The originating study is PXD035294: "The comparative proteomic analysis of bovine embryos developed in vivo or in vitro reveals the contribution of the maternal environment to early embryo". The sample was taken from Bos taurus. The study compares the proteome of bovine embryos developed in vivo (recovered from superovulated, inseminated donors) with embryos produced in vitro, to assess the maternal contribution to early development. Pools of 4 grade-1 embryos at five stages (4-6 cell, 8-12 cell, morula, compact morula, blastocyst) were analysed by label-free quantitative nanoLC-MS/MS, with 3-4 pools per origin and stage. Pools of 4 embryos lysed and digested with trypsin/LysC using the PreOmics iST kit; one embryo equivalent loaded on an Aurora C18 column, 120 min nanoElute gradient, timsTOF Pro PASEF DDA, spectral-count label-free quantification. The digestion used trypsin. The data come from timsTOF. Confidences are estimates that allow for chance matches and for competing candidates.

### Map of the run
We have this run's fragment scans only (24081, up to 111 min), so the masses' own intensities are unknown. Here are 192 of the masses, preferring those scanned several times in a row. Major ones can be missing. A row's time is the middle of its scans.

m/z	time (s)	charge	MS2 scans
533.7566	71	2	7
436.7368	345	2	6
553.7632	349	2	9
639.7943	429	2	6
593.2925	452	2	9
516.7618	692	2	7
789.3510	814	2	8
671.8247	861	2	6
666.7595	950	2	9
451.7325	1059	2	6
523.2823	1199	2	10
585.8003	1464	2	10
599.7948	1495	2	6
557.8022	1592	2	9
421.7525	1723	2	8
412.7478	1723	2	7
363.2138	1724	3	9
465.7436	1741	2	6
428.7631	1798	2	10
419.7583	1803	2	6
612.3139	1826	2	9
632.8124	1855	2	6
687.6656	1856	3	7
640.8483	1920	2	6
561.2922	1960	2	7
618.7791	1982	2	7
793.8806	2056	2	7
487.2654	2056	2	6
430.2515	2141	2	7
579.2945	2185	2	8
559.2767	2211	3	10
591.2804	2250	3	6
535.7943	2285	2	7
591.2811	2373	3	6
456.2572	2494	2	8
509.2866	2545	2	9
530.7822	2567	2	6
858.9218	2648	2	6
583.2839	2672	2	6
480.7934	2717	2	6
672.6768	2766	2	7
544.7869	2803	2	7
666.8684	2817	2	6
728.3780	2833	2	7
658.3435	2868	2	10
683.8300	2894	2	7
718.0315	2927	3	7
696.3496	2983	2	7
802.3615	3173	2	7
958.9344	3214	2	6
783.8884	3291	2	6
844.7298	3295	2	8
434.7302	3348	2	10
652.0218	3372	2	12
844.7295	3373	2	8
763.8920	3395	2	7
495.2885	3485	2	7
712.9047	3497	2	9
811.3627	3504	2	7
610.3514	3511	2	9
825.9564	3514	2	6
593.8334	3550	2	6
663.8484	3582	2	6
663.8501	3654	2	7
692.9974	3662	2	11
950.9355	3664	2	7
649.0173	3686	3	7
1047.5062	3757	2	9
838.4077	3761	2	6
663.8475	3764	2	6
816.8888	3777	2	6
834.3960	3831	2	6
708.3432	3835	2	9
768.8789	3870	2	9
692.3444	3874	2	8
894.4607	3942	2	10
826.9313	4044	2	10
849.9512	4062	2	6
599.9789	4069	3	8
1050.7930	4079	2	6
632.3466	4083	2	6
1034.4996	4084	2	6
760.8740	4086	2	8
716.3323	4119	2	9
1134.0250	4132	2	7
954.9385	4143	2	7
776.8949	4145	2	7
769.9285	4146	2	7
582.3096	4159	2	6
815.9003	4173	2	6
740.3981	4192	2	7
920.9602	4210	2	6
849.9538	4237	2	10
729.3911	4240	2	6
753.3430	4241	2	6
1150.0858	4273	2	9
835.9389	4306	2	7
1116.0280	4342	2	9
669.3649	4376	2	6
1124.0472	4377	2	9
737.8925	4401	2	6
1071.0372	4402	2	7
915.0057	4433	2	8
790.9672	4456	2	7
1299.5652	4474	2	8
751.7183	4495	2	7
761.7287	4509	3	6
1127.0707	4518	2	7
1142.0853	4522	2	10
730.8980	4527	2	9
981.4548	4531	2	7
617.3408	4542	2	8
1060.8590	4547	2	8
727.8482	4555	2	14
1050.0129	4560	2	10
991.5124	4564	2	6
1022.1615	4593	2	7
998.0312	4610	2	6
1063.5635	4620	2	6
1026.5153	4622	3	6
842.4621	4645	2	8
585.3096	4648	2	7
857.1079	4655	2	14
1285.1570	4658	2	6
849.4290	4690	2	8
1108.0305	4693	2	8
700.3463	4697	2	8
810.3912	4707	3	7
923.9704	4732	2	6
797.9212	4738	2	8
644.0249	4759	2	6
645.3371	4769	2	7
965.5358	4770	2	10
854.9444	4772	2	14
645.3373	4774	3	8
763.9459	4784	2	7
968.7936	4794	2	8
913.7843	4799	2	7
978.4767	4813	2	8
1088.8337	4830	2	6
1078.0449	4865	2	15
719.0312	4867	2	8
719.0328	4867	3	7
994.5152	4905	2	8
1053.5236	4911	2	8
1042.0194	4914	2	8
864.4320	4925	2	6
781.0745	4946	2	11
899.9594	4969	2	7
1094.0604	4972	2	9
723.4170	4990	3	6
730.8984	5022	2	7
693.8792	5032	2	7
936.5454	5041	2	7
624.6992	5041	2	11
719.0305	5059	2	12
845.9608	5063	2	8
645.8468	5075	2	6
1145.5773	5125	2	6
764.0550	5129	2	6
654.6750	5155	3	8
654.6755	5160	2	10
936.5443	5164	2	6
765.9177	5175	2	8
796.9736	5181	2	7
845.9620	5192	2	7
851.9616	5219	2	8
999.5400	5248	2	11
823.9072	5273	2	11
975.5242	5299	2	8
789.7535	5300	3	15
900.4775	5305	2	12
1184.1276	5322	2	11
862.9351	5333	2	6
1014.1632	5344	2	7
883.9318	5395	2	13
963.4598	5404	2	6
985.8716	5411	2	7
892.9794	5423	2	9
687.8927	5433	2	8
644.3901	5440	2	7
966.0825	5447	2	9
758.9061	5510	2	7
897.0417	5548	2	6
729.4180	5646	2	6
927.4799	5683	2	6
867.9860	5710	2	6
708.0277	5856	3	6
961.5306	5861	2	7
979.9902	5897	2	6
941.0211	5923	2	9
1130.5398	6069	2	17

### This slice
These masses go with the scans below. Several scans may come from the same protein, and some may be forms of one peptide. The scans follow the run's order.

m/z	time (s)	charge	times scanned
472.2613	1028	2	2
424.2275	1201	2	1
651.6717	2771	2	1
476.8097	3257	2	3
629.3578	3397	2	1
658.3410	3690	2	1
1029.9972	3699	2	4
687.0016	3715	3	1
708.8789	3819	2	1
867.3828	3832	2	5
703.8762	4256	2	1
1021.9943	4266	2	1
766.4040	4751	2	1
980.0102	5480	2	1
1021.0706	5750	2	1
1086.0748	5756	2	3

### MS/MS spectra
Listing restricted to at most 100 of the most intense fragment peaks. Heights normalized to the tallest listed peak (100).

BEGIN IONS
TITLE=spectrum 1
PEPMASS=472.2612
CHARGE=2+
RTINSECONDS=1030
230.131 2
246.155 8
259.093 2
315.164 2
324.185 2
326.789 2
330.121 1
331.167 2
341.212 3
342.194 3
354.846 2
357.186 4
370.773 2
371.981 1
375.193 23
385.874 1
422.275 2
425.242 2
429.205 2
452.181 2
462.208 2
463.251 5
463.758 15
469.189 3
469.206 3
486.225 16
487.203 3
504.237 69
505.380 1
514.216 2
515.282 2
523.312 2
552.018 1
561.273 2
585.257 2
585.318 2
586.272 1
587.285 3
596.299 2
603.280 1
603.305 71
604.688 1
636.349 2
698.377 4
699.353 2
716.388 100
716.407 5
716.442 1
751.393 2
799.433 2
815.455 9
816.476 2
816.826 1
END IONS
Leading candidate: QVLVEEAR (99%)
Ions assigned: y2 246.155 | y3 375.193 | y4 504.237 | y5 603.305 | y6 716.388 | y7 815.455 | b3 341.212 | b6 698.377 | y3-H2O 357.186 | y4-H2O 486.225 | y4-NH3 487.203 | y5-NH3 586.272 | y6-NH3 699.353 | b3-NH3 324.185 | b4-H2O 422.275 | b7-H2O 751.393 | precursor-H2O^2 463.251 | internal EE 259.093

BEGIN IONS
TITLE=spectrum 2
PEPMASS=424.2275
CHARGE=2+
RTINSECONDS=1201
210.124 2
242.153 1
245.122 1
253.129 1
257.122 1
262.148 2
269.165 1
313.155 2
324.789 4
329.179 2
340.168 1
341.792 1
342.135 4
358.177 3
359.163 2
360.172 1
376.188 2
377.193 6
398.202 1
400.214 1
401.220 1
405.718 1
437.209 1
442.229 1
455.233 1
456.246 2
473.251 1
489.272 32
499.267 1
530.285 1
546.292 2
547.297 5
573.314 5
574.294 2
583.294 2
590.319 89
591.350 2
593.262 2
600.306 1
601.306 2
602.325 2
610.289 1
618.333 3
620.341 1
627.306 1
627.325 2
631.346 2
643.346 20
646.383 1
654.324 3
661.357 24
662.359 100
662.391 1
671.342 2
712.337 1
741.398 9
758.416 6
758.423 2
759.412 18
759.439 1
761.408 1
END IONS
Leading candidate: VSATINSR (90%)
Ions assigned: y2 262.148 | y3 376.188 | y4 489.272 | y5 590.319 | y6 661.357 | y2-NH3 245.122 | y3-H2O 358.177 | y3-NH3 359.163 | y6-H2O 643.346 | internal TIN 329.179 | internal ATIN 400.214

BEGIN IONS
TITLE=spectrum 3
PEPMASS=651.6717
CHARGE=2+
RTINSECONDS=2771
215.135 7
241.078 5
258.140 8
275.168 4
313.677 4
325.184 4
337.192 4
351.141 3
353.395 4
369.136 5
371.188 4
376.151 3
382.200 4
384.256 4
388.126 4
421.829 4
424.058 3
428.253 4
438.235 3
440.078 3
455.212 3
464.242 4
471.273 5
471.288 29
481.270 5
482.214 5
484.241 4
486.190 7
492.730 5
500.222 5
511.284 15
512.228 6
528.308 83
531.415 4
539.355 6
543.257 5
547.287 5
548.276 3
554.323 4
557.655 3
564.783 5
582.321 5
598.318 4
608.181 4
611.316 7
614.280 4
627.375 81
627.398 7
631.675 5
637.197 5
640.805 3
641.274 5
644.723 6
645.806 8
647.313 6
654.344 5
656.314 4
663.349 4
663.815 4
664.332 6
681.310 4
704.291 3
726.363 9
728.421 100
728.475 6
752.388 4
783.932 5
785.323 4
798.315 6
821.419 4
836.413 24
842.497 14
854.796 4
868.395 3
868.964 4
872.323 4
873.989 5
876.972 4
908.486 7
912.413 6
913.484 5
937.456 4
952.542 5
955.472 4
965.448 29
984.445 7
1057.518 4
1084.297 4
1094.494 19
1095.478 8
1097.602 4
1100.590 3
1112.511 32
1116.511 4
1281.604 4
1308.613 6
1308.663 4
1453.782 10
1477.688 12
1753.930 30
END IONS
Leading candidate: unassigned

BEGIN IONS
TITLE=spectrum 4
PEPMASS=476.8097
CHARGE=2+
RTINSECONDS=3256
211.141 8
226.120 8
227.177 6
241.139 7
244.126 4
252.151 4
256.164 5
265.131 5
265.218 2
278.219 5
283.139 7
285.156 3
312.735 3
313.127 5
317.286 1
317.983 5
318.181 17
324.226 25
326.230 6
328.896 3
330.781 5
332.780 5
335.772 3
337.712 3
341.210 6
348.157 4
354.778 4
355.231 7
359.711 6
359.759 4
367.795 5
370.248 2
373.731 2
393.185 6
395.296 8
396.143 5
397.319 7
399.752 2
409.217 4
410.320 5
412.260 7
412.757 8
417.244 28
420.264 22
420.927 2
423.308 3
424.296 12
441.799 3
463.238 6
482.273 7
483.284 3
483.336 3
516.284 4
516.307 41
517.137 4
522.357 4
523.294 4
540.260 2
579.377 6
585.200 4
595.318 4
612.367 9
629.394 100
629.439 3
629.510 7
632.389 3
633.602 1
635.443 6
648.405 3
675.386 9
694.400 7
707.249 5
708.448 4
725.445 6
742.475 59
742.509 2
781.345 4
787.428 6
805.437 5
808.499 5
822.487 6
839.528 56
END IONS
Leading candidate: IPLLVVGNK (99%)
Ions assigned: y3 318.181 | y4 417.244 | y5 516.307 | y6 629.394 | y7 742.475 | y8 839.528 | y8^2 420.264 | b2 211.141 | b3 324.226 | b6 635.443 | y2-NH3 244.126 | y6-NH3 612.367 | y7-NH3 725.445 | y8-NH3 822.487 | internal VVG 256.164 | internal PLLVV 522.357 | internal PLLVVG 579.377

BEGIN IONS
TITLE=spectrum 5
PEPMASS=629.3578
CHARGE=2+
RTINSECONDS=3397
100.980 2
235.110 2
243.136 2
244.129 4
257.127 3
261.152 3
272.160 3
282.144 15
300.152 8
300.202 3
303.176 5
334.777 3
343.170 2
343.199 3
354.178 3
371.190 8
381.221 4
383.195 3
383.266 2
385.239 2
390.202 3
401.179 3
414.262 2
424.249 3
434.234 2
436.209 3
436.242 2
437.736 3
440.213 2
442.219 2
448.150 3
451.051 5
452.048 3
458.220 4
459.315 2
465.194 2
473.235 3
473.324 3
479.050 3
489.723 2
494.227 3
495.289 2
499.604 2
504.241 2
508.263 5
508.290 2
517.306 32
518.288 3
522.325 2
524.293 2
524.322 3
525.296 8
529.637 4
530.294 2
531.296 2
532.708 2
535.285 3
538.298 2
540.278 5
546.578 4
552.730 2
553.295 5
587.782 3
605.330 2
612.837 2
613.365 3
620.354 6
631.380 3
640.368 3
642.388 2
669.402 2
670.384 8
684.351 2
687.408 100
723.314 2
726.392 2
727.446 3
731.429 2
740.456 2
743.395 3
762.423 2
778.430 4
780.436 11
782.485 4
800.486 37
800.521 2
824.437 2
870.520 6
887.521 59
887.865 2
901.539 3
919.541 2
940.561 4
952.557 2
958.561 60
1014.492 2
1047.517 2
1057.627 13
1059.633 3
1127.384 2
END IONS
Leading candidate: EAVASLGLTLQR (99%)
Ions assigned: y2 303.176 | y4 517.306 | y6 687.408 | y7 800.486 | y8 887.521 | y9 958.561 | y10 1057.627 | b3 300.152 | b4 371.190 | b5 458.220 | y5-NH3 613.365 | y6-H2O 669.402 | y6-NH3 670.384 | y7-H2O 782.485 | y9-H2O 940.561 | b3-H2O 282.144 | b5-H2O 440.213 | b6-H2O 553.295 | b9-H2O 824.437 | a3 272.160 | precursor-H2O^2 620.354 | internal LGLT 385.239

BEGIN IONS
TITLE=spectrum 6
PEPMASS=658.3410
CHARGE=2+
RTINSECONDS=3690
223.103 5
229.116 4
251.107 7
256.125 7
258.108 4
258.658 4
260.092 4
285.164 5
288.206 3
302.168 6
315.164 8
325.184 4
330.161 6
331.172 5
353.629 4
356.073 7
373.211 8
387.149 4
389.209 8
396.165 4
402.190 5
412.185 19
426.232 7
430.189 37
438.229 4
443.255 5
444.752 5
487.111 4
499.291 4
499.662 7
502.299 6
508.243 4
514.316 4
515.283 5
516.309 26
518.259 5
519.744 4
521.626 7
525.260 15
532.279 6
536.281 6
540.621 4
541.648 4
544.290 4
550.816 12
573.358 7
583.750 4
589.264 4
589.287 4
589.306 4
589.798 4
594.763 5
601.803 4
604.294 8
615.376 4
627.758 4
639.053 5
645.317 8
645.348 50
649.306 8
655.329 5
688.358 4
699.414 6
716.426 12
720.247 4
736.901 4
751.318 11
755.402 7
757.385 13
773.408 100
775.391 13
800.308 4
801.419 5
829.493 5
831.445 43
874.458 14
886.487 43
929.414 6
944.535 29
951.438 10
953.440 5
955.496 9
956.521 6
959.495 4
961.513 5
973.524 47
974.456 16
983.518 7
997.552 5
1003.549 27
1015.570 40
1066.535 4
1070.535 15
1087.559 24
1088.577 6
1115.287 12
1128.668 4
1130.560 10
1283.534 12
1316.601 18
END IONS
Leading candidate: DINSLQEELVR (99%)
Ions assigned: y4 516.309 | y5 645.348 | y6 773.408 | y7 886.487 | y8 973.524 | y9 1087.559 | y9^2 544.290 | b2 229.116 | b4 430.189 | b8 929.414 | y4-NH3 499.291 | y6-H2O 755.402 | y8-H2O 955.496 | y9-NH3 1070.535 | b4-H2O 412.185 | b5-H2O 525.260 | a3 315.164 | internal QEE 387.149
Probable co-eluting peptide: TSIAIDTIINQK/2 at m/z 658.87, with b3 302.168 | y3 389.209 | y5 615.376 | y6 716.426 | y7 831.445 | y8 944.535 | y9 1015.570

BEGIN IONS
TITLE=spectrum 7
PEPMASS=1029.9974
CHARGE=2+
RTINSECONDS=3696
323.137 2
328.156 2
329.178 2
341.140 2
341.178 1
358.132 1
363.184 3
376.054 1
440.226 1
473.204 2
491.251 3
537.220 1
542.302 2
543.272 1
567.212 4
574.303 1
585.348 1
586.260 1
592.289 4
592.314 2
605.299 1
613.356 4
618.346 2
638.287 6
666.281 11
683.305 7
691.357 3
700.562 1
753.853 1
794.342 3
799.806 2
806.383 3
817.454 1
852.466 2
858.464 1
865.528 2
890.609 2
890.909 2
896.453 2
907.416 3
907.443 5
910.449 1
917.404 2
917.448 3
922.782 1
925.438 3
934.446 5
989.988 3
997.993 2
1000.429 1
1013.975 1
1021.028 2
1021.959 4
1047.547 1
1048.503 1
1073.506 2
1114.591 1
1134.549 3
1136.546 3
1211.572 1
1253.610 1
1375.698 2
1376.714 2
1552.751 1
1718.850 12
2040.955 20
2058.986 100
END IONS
Leading candidate: EPNPM[Oxidation]VQLSIQDVTQESK (99%)
Ions assigned: y3 363.184 | y5 592.289 | y6 691.357 | y7 806.383 | y8 934.446 | y10 1134.549 | y12 1375.698 | y15 1718.850 | b3 341.140 | b8 925.438 | b11 1253.610 | b6-H2O 666.281 | b7-H2O 794.342 | precursor-CH4SO^2 997.993 | precursor 2058.986 | internal QLS 329.178 | y12 M+1 1376.714

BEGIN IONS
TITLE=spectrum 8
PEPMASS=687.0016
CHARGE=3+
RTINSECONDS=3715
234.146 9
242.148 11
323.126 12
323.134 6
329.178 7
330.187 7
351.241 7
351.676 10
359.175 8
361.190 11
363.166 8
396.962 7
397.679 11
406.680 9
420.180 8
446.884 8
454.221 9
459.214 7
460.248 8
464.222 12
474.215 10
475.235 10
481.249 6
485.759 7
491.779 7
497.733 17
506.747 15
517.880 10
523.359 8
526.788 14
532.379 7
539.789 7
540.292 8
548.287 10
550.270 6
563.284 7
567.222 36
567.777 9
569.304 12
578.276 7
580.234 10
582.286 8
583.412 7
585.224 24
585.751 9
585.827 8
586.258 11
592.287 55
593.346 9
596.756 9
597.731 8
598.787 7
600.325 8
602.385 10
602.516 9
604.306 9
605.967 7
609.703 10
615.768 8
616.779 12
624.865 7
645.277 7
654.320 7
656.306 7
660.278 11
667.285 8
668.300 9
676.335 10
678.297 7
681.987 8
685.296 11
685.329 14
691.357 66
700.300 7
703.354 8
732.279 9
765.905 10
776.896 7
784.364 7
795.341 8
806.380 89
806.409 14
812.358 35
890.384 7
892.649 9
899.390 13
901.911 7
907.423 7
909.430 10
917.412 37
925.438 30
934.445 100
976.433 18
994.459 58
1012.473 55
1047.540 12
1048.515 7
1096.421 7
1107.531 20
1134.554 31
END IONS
Same neutral mass as scan 7, in a different charge state and at about the same time. The peaks in common include that scan's b8, y5, y6, y7, y8 and y10.
Leading candidate: EPNPM[Oxidation]VQLSIQDVTQESK (99%)
Ions assigned: y2 234.146 | y5 592.287 | y6 691.357 | y7 806.380 | y8 934.445 | y9 1047.540 | y10 1134.554 | y10^2 567.777 | b5 585.224 | b7 812.358 | b8 925.438 | b9 1012.473 | y4-NH3 474.215 | y8-NH3 917.412 | y8-NH3^2 459.214 | b3-H2O 323.134 | b4-H2O 420.180 | b5-H2O 567.222 | b6-NH3 667.285 | b7-NH3 795.341 | b8-H2O 907.423 | b9-H2O 994.459 | b10-H2O 1107.531 | a7 784.364 | internal QL 242.148 | internal QLS 329.178

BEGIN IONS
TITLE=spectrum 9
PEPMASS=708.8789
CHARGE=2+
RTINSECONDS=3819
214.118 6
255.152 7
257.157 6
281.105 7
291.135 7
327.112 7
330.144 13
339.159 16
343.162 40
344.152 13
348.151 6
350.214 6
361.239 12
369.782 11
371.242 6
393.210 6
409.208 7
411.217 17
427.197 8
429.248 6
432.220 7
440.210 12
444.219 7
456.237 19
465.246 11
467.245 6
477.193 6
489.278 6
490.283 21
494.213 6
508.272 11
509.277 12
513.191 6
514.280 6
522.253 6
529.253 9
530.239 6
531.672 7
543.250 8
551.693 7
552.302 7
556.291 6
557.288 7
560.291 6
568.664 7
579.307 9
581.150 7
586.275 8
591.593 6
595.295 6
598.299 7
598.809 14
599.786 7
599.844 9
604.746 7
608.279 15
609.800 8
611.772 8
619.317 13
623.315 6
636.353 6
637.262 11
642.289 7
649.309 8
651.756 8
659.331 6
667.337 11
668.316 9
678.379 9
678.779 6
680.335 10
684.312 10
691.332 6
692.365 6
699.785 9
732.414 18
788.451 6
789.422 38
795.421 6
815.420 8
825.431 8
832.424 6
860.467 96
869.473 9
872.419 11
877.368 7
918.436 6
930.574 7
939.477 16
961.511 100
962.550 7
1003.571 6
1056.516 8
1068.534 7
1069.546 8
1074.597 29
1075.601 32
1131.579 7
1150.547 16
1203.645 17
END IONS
Leading candidate: VNELTAGLEETLK (99%)
Ions assigned: y3 361.239 | y4 490.283 | y5 619.317 | y6 732.414 | y7 789.422 | y8 860.467 | y9 961.511 | y10 1074.597 | y11 1203.645 | y12^2 659.331 | b2 214.118 | b3 343.162 | b4 456.237 | b5 557.288 | b10 1056.516 | b7-H2O 667.337 | b7-NH3 668.316 | y10 M+1 1075.601
Probable co-eluting peptide: TVM[Oxidation]ENFVAFVDK/2 at m/z 708.34, with y4 508.272 | y5 579.307 | y6 678.379 | y9 1068.534

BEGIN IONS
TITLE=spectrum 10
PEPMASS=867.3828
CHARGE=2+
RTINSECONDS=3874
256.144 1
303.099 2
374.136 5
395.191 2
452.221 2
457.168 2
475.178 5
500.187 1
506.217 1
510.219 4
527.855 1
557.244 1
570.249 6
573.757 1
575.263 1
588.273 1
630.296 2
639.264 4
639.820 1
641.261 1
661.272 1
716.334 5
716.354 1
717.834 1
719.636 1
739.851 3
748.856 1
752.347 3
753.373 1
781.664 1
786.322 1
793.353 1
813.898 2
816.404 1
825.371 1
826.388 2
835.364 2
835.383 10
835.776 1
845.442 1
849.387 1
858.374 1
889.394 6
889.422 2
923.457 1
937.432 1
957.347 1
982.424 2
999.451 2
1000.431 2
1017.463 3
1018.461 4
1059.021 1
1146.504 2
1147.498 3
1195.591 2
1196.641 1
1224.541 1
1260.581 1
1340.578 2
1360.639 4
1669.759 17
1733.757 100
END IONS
Leading candidate: [Acetyl]-MEATLEQHLEDTM[Oxidation]K (99%)
Ions assigned: y3 395.191 | y4 510.219 | y5 639.264 | y6 752.347 | y7 889.394 | y8 1017.463 | y9 1146.504 | y9^2 573.757 | y10^2 630.296 | y11 1360.639 | y12^2 716.334 | b2 303.099 | b3 374.136 | b4 475.178 | b5 588.273 | b8 982.424 | b10 1224.541 | y5-CH4SO 575.263 | y8-H2O 999.451 | y8-NH3 1000.431 | y10-CH4SO 1195.591 | b4-H2O 457.168 | b5-H2O 570.249 | precursor-CH4SO^2 835.383 | precursor-H2O^2 858.374 | precursor 1733.757 | y9 M+1 1147.498

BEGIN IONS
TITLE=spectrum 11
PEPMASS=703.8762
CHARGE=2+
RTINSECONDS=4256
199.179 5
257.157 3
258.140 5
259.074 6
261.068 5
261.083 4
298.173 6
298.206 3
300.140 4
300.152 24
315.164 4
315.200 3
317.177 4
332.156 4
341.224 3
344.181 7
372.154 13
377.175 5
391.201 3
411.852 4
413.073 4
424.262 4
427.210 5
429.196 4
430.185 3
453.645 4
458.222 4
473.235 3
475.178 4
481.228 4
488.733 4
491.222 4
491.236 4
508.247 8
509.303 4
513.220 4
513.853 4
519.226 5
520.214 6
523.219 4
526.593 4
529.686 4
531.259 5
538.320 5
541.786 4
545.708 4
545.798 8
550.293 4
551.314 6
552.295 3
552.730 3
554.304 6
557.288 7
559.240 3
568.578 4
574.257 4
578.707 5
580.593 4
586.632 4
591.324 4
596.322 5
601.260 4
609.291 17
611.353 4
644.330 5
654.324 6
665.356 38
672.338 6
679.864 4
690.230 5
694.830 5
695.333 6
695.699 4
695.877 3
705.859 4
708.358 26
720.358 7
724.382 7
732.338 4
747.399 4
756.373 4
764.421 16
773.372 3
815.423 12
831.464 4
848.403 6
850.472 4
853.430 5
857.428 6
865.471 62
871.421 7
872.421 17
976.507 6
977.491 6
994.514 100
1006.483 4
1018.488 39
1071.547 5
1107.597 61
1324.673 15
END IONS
Leading candidate: DALLETVNYLQK (99%)
Ions assigned: y4 551.314 | y5 665.356 | y6 764.421 | y7 865.471 | y8 994.514 | y9 1107.597 | y9^2 554.304 | b3 300.152 | y2-H2O 257.157 | y2-NH3 258.140 | y6-NH3 747.399 | y8-H2O 976.507 | y8-NH3 977.491 | b7-H2O 724.382 | internal TVN 315.164 | internal LET 344.181

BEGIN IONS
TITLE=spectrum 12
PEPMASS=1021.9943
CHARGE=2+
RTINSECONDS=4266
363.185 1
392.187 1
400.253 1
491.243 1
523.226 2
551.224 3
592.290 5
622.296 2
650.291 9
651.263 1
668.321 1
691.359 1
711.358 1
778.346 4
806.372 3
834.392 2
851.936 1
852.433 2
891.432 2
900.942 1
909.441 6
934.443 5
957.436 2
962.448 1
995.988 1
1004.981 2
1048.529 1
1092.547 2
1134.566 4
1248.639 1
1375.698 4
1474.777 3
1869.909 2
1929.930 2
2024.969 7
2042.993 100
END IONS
Relative to scan 7, this peptide measures about 16.01 Da lighter. Shared peaks include that scan's y3, y5, y6, y8, y10 and y12. Moved by the same mass: that scan's b8 to 909.441.
Leading candidate: EPNPMVQLSIQDVTQESK (99%)
Ions assigned: y3 363.185 | y4 491.243 | y5 592.290 | y6 691.359 | y8 934.443 | y10 1134.566 | y12 1375.698 | y13 1474.777 | y15^2 851.936 | b8 909.441 | b5-H2O 551.224 | b6-H2O 650.291 | b7-H2O 778.346 | b8-H2O 891.432 | b10-NH3 1092.547 | precursor 2042.993 | y15^2 M+1 852.433

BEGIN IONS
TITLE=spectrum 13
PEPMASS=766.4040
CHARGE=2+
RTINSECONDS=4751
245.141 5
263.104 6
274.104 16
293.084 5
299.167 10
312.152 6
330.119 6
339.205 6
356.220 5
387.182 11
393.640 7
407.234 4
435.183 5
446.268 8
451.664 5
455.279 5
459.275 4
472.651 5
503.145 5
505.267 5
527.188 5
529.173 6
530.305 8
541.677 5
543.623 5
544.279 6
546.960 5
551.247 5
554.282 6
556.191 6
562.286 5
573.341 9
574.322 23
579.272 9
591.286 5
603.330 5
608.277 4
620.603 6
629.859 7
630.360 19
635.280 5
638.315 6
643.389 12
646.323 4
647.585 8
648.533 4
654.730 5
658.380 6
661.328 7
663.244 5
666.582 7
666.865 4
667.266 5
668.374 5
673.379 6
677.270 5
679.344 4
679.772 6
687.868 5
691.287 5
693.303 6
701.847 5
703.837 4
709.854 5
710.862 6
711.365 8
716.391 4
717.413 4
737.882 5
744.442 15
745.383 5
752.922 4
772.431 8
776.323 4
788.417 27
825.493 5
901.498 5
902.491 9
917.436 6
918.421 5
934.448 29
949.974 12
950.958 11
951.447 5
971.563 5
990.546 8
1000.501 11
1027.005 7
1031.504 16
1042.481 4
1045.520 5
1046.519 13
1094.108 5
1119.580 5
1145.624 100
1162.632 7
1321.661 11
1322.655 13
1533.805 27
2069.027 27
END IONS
Leading candidate: SADLPFLDVQVTAR (90%)
Ions assigned: y4 446.268 | y5 574.322 | y6 673.379 | y7 788.417 | y8 901.498 | y10 1145.624 | y11^2 629.859 | b3 274.104 | b4 387.182
Probable co-eluting peptide: LVSDEM[Oxidation]VLELIEK/2 at m/z 767.40, with b6 691.287 | y6 744.442 | y8 990.546 | y9 1119.580

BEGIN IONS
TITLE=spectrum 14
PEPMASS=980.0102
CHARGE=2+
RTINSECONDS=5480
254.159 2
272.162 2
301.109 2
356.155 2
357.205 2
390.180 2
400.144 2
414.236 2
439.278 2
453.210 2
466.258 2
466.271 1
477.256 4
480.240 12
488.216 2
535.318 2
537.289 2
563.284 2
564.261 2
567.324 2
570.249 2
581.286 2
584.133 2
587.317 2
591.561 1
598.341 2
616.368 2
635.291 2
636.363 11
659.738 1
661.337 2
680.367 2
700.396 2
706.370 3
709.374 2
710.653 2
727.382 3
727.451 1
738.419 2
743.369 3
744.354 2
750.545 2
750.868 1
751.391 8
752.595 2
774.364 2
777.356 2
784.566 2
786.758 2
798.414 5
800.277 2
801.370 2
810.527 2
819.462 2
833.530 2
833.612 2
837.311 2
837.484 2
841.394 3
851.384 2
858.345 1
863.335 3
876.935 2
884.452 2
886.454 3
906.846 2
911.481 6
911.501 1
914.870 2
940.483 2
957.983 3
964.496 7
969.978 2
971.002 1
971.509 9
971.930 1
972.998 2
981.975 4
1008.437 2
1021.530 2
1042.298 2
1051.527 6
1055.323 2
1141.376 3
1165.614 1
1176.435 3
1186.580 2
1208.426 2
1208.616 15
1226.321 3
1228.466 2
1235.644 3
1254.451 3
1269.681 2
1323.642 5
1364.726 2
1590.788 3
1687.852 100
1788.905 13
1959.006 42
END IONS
Leading candidate: VATPPAVDPAEFFVLTER (90%)
Ions assigned: y7 911.501 | y10 1208.616 | y11 1323.642 | y14 1590.788 | y15 1687.852 | y16 1788.905 | b3 272.162 | b5 466.271 | b6 537.289 | b7 636.363 | b8 751.391 | y16-NH3^2 886.454 | precursor-H2O^2 971.002 | precursor-NH3^2 971.509 | precursor 1959.006 | internal PPAVD 480.240

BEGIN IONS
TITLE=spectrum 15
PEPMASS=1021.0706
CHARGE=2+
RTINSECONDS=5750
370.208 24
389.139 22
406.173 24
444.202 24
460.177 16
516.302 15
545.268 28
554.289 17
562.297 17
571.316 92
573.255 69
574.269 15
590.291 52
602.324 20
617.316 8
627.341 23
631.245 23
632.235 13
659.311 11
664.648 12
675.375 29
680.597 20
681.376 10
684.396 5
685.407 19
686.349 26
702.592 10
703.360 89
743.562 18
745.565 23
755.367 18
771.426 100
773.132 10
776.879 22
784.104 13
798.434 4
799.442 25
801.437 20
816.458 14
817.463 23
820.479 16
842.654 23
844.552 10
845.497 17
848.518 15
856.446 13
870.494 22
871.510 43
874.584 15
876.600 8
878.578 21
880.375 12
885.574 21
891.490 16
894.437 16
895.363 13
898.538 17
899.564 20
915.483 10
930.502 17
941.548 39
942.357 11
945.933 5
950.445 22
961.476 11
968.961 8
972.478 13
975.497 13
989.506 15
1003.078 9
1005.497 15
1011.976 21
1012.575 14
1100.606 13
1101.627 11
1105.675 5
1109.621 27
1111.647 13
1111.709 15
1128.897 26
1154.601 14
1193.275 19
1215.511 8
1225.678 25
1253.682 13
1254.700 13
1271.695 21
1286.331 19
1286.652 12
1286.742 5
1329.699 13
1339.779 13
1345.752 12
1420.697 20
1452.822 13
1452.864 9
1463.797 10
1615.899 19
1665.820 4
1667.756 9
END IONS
Leading candidate: ALNAGYILNGLAVSIPGLER (90%)
Ions assigned: y5 571.316 | y6 684.396 | y7 771.426 | y8 870.494 | y9 941.548 | y11 1111.647 | y12 1225.678 | b4 370.208 | b6 590.291 | b8 816.458 | b9 930.502 | b11 1100.606 | y5-NH3 554.289 | b7-NH3 686.349 | b8-NH3 799.442 | b12-NH3 1154.601 | b13-NH3 1253.682 | b15-H2O 1452.822 | a6 562.297 | precursor-NH3^2 1012.575 | internal NAGY 406.173

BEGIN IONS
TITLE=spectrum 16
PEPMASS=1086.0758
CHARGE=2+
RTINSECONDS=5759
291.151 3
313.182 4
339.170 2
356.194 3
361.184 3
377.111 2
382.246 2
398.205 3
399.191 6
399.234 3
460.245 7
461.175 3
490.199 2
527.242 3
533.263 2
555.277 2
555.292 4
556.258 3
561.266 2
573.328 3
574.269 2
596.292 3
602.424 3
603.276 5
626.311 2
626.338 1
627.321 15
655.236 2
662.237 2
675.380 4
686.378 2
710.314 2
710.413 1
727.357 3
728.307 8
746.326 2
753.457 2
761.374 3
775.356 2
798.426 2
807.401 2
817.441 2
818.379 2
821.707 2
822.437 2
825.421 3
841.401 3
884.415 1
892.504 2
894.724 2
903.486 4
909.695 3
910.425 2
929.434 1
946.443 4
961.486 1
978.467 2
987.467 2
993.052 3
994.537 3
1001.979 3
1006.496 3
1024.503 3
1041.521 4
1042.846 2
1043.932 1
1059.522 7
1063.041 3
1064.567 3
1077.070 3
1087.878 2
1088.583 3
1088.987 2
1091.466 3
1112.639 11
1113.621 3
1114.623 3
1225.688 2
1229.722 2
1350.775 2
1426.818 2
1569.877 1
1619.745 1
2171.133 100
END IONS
Leading candidate: GEGSGTLGSLSLPLSELLVADR (90%)
Ions assigned: y3 361.184 | y4 460.245 | y5 573.328 | y10 1112.639 | y11 1225.688 | y15 1569.877 | y17^2 892.504 | y20^2 993.052 | b9 746.326 | b11 946.443 | b12 1059.522 | y7-NH3 798.426 | b9-H2O 728.307 | b10-H2O 841.401 | b12-H2O 1041.521 | precursor-H2O^2 1077.070 | precursor 2171.133

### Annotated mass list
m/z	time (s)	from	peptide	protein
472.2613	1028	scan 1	QVLVEEAR	RALB
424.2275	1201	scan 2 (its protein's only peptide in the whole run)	VSATINSR	TRAV41 (rests on one peptide)
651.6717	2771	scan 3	unknown	-
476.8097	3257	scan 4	IPLLVVGNK	RALB
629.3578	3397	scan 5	EAVASLGLTLQR	SUN2
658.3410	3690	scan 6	DINSLQEELVR	GCC2
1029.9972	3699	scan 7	EPNPM[Oxidation]VQLSIQDVTQESK	ESYT1
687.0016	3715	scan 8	EPNPM[Oxidation]VQLSIQDVTQESK	ESYT1
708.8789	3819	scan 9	VNELTAGLEETLK	GCC2
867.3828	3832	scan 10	[Acetyl]-MEATLEQHLEDTM[Oxidation]K	LAMTOR5
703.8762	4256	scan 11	DALLETVNYLQK	GCC2
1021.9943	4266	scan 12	EPNPMVQLSIQDVTQESK	ESYT1
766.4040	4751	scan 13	SADLPFLDVQVTAR	GCC2
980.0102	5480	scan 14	VATPPAVDPAEFFVLTER	MRPS26
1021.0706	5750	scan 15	ALNAGYILNGLAVSIPGLER	COPG1
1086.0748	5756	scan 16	GEGSGTLGSLSLPLSELLVADR	ESYT1

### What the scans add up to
- Scans 1 and 4: 2 peptides of small monomeric GTPase (RALB, F6PWS3). These scans cover residues 335-343 and 351-358 of its 420 residues.
- Scans 6, 9, 11 and 13: 4 peptides of GRIP and coiled-coil domain containing 2 (GCC2, E1BB16). These scans cover residues 232-242, 528-539, 642-654 and 1499-1512 of its 1684 residues.
- Scans 7, 8, 12 and 16: 2 peptides of Extended synaptotagmin-1 (ESYT1, A0AAF6DMB5). These scans cover residues 512-529 and 880-901 of its 1116 residues.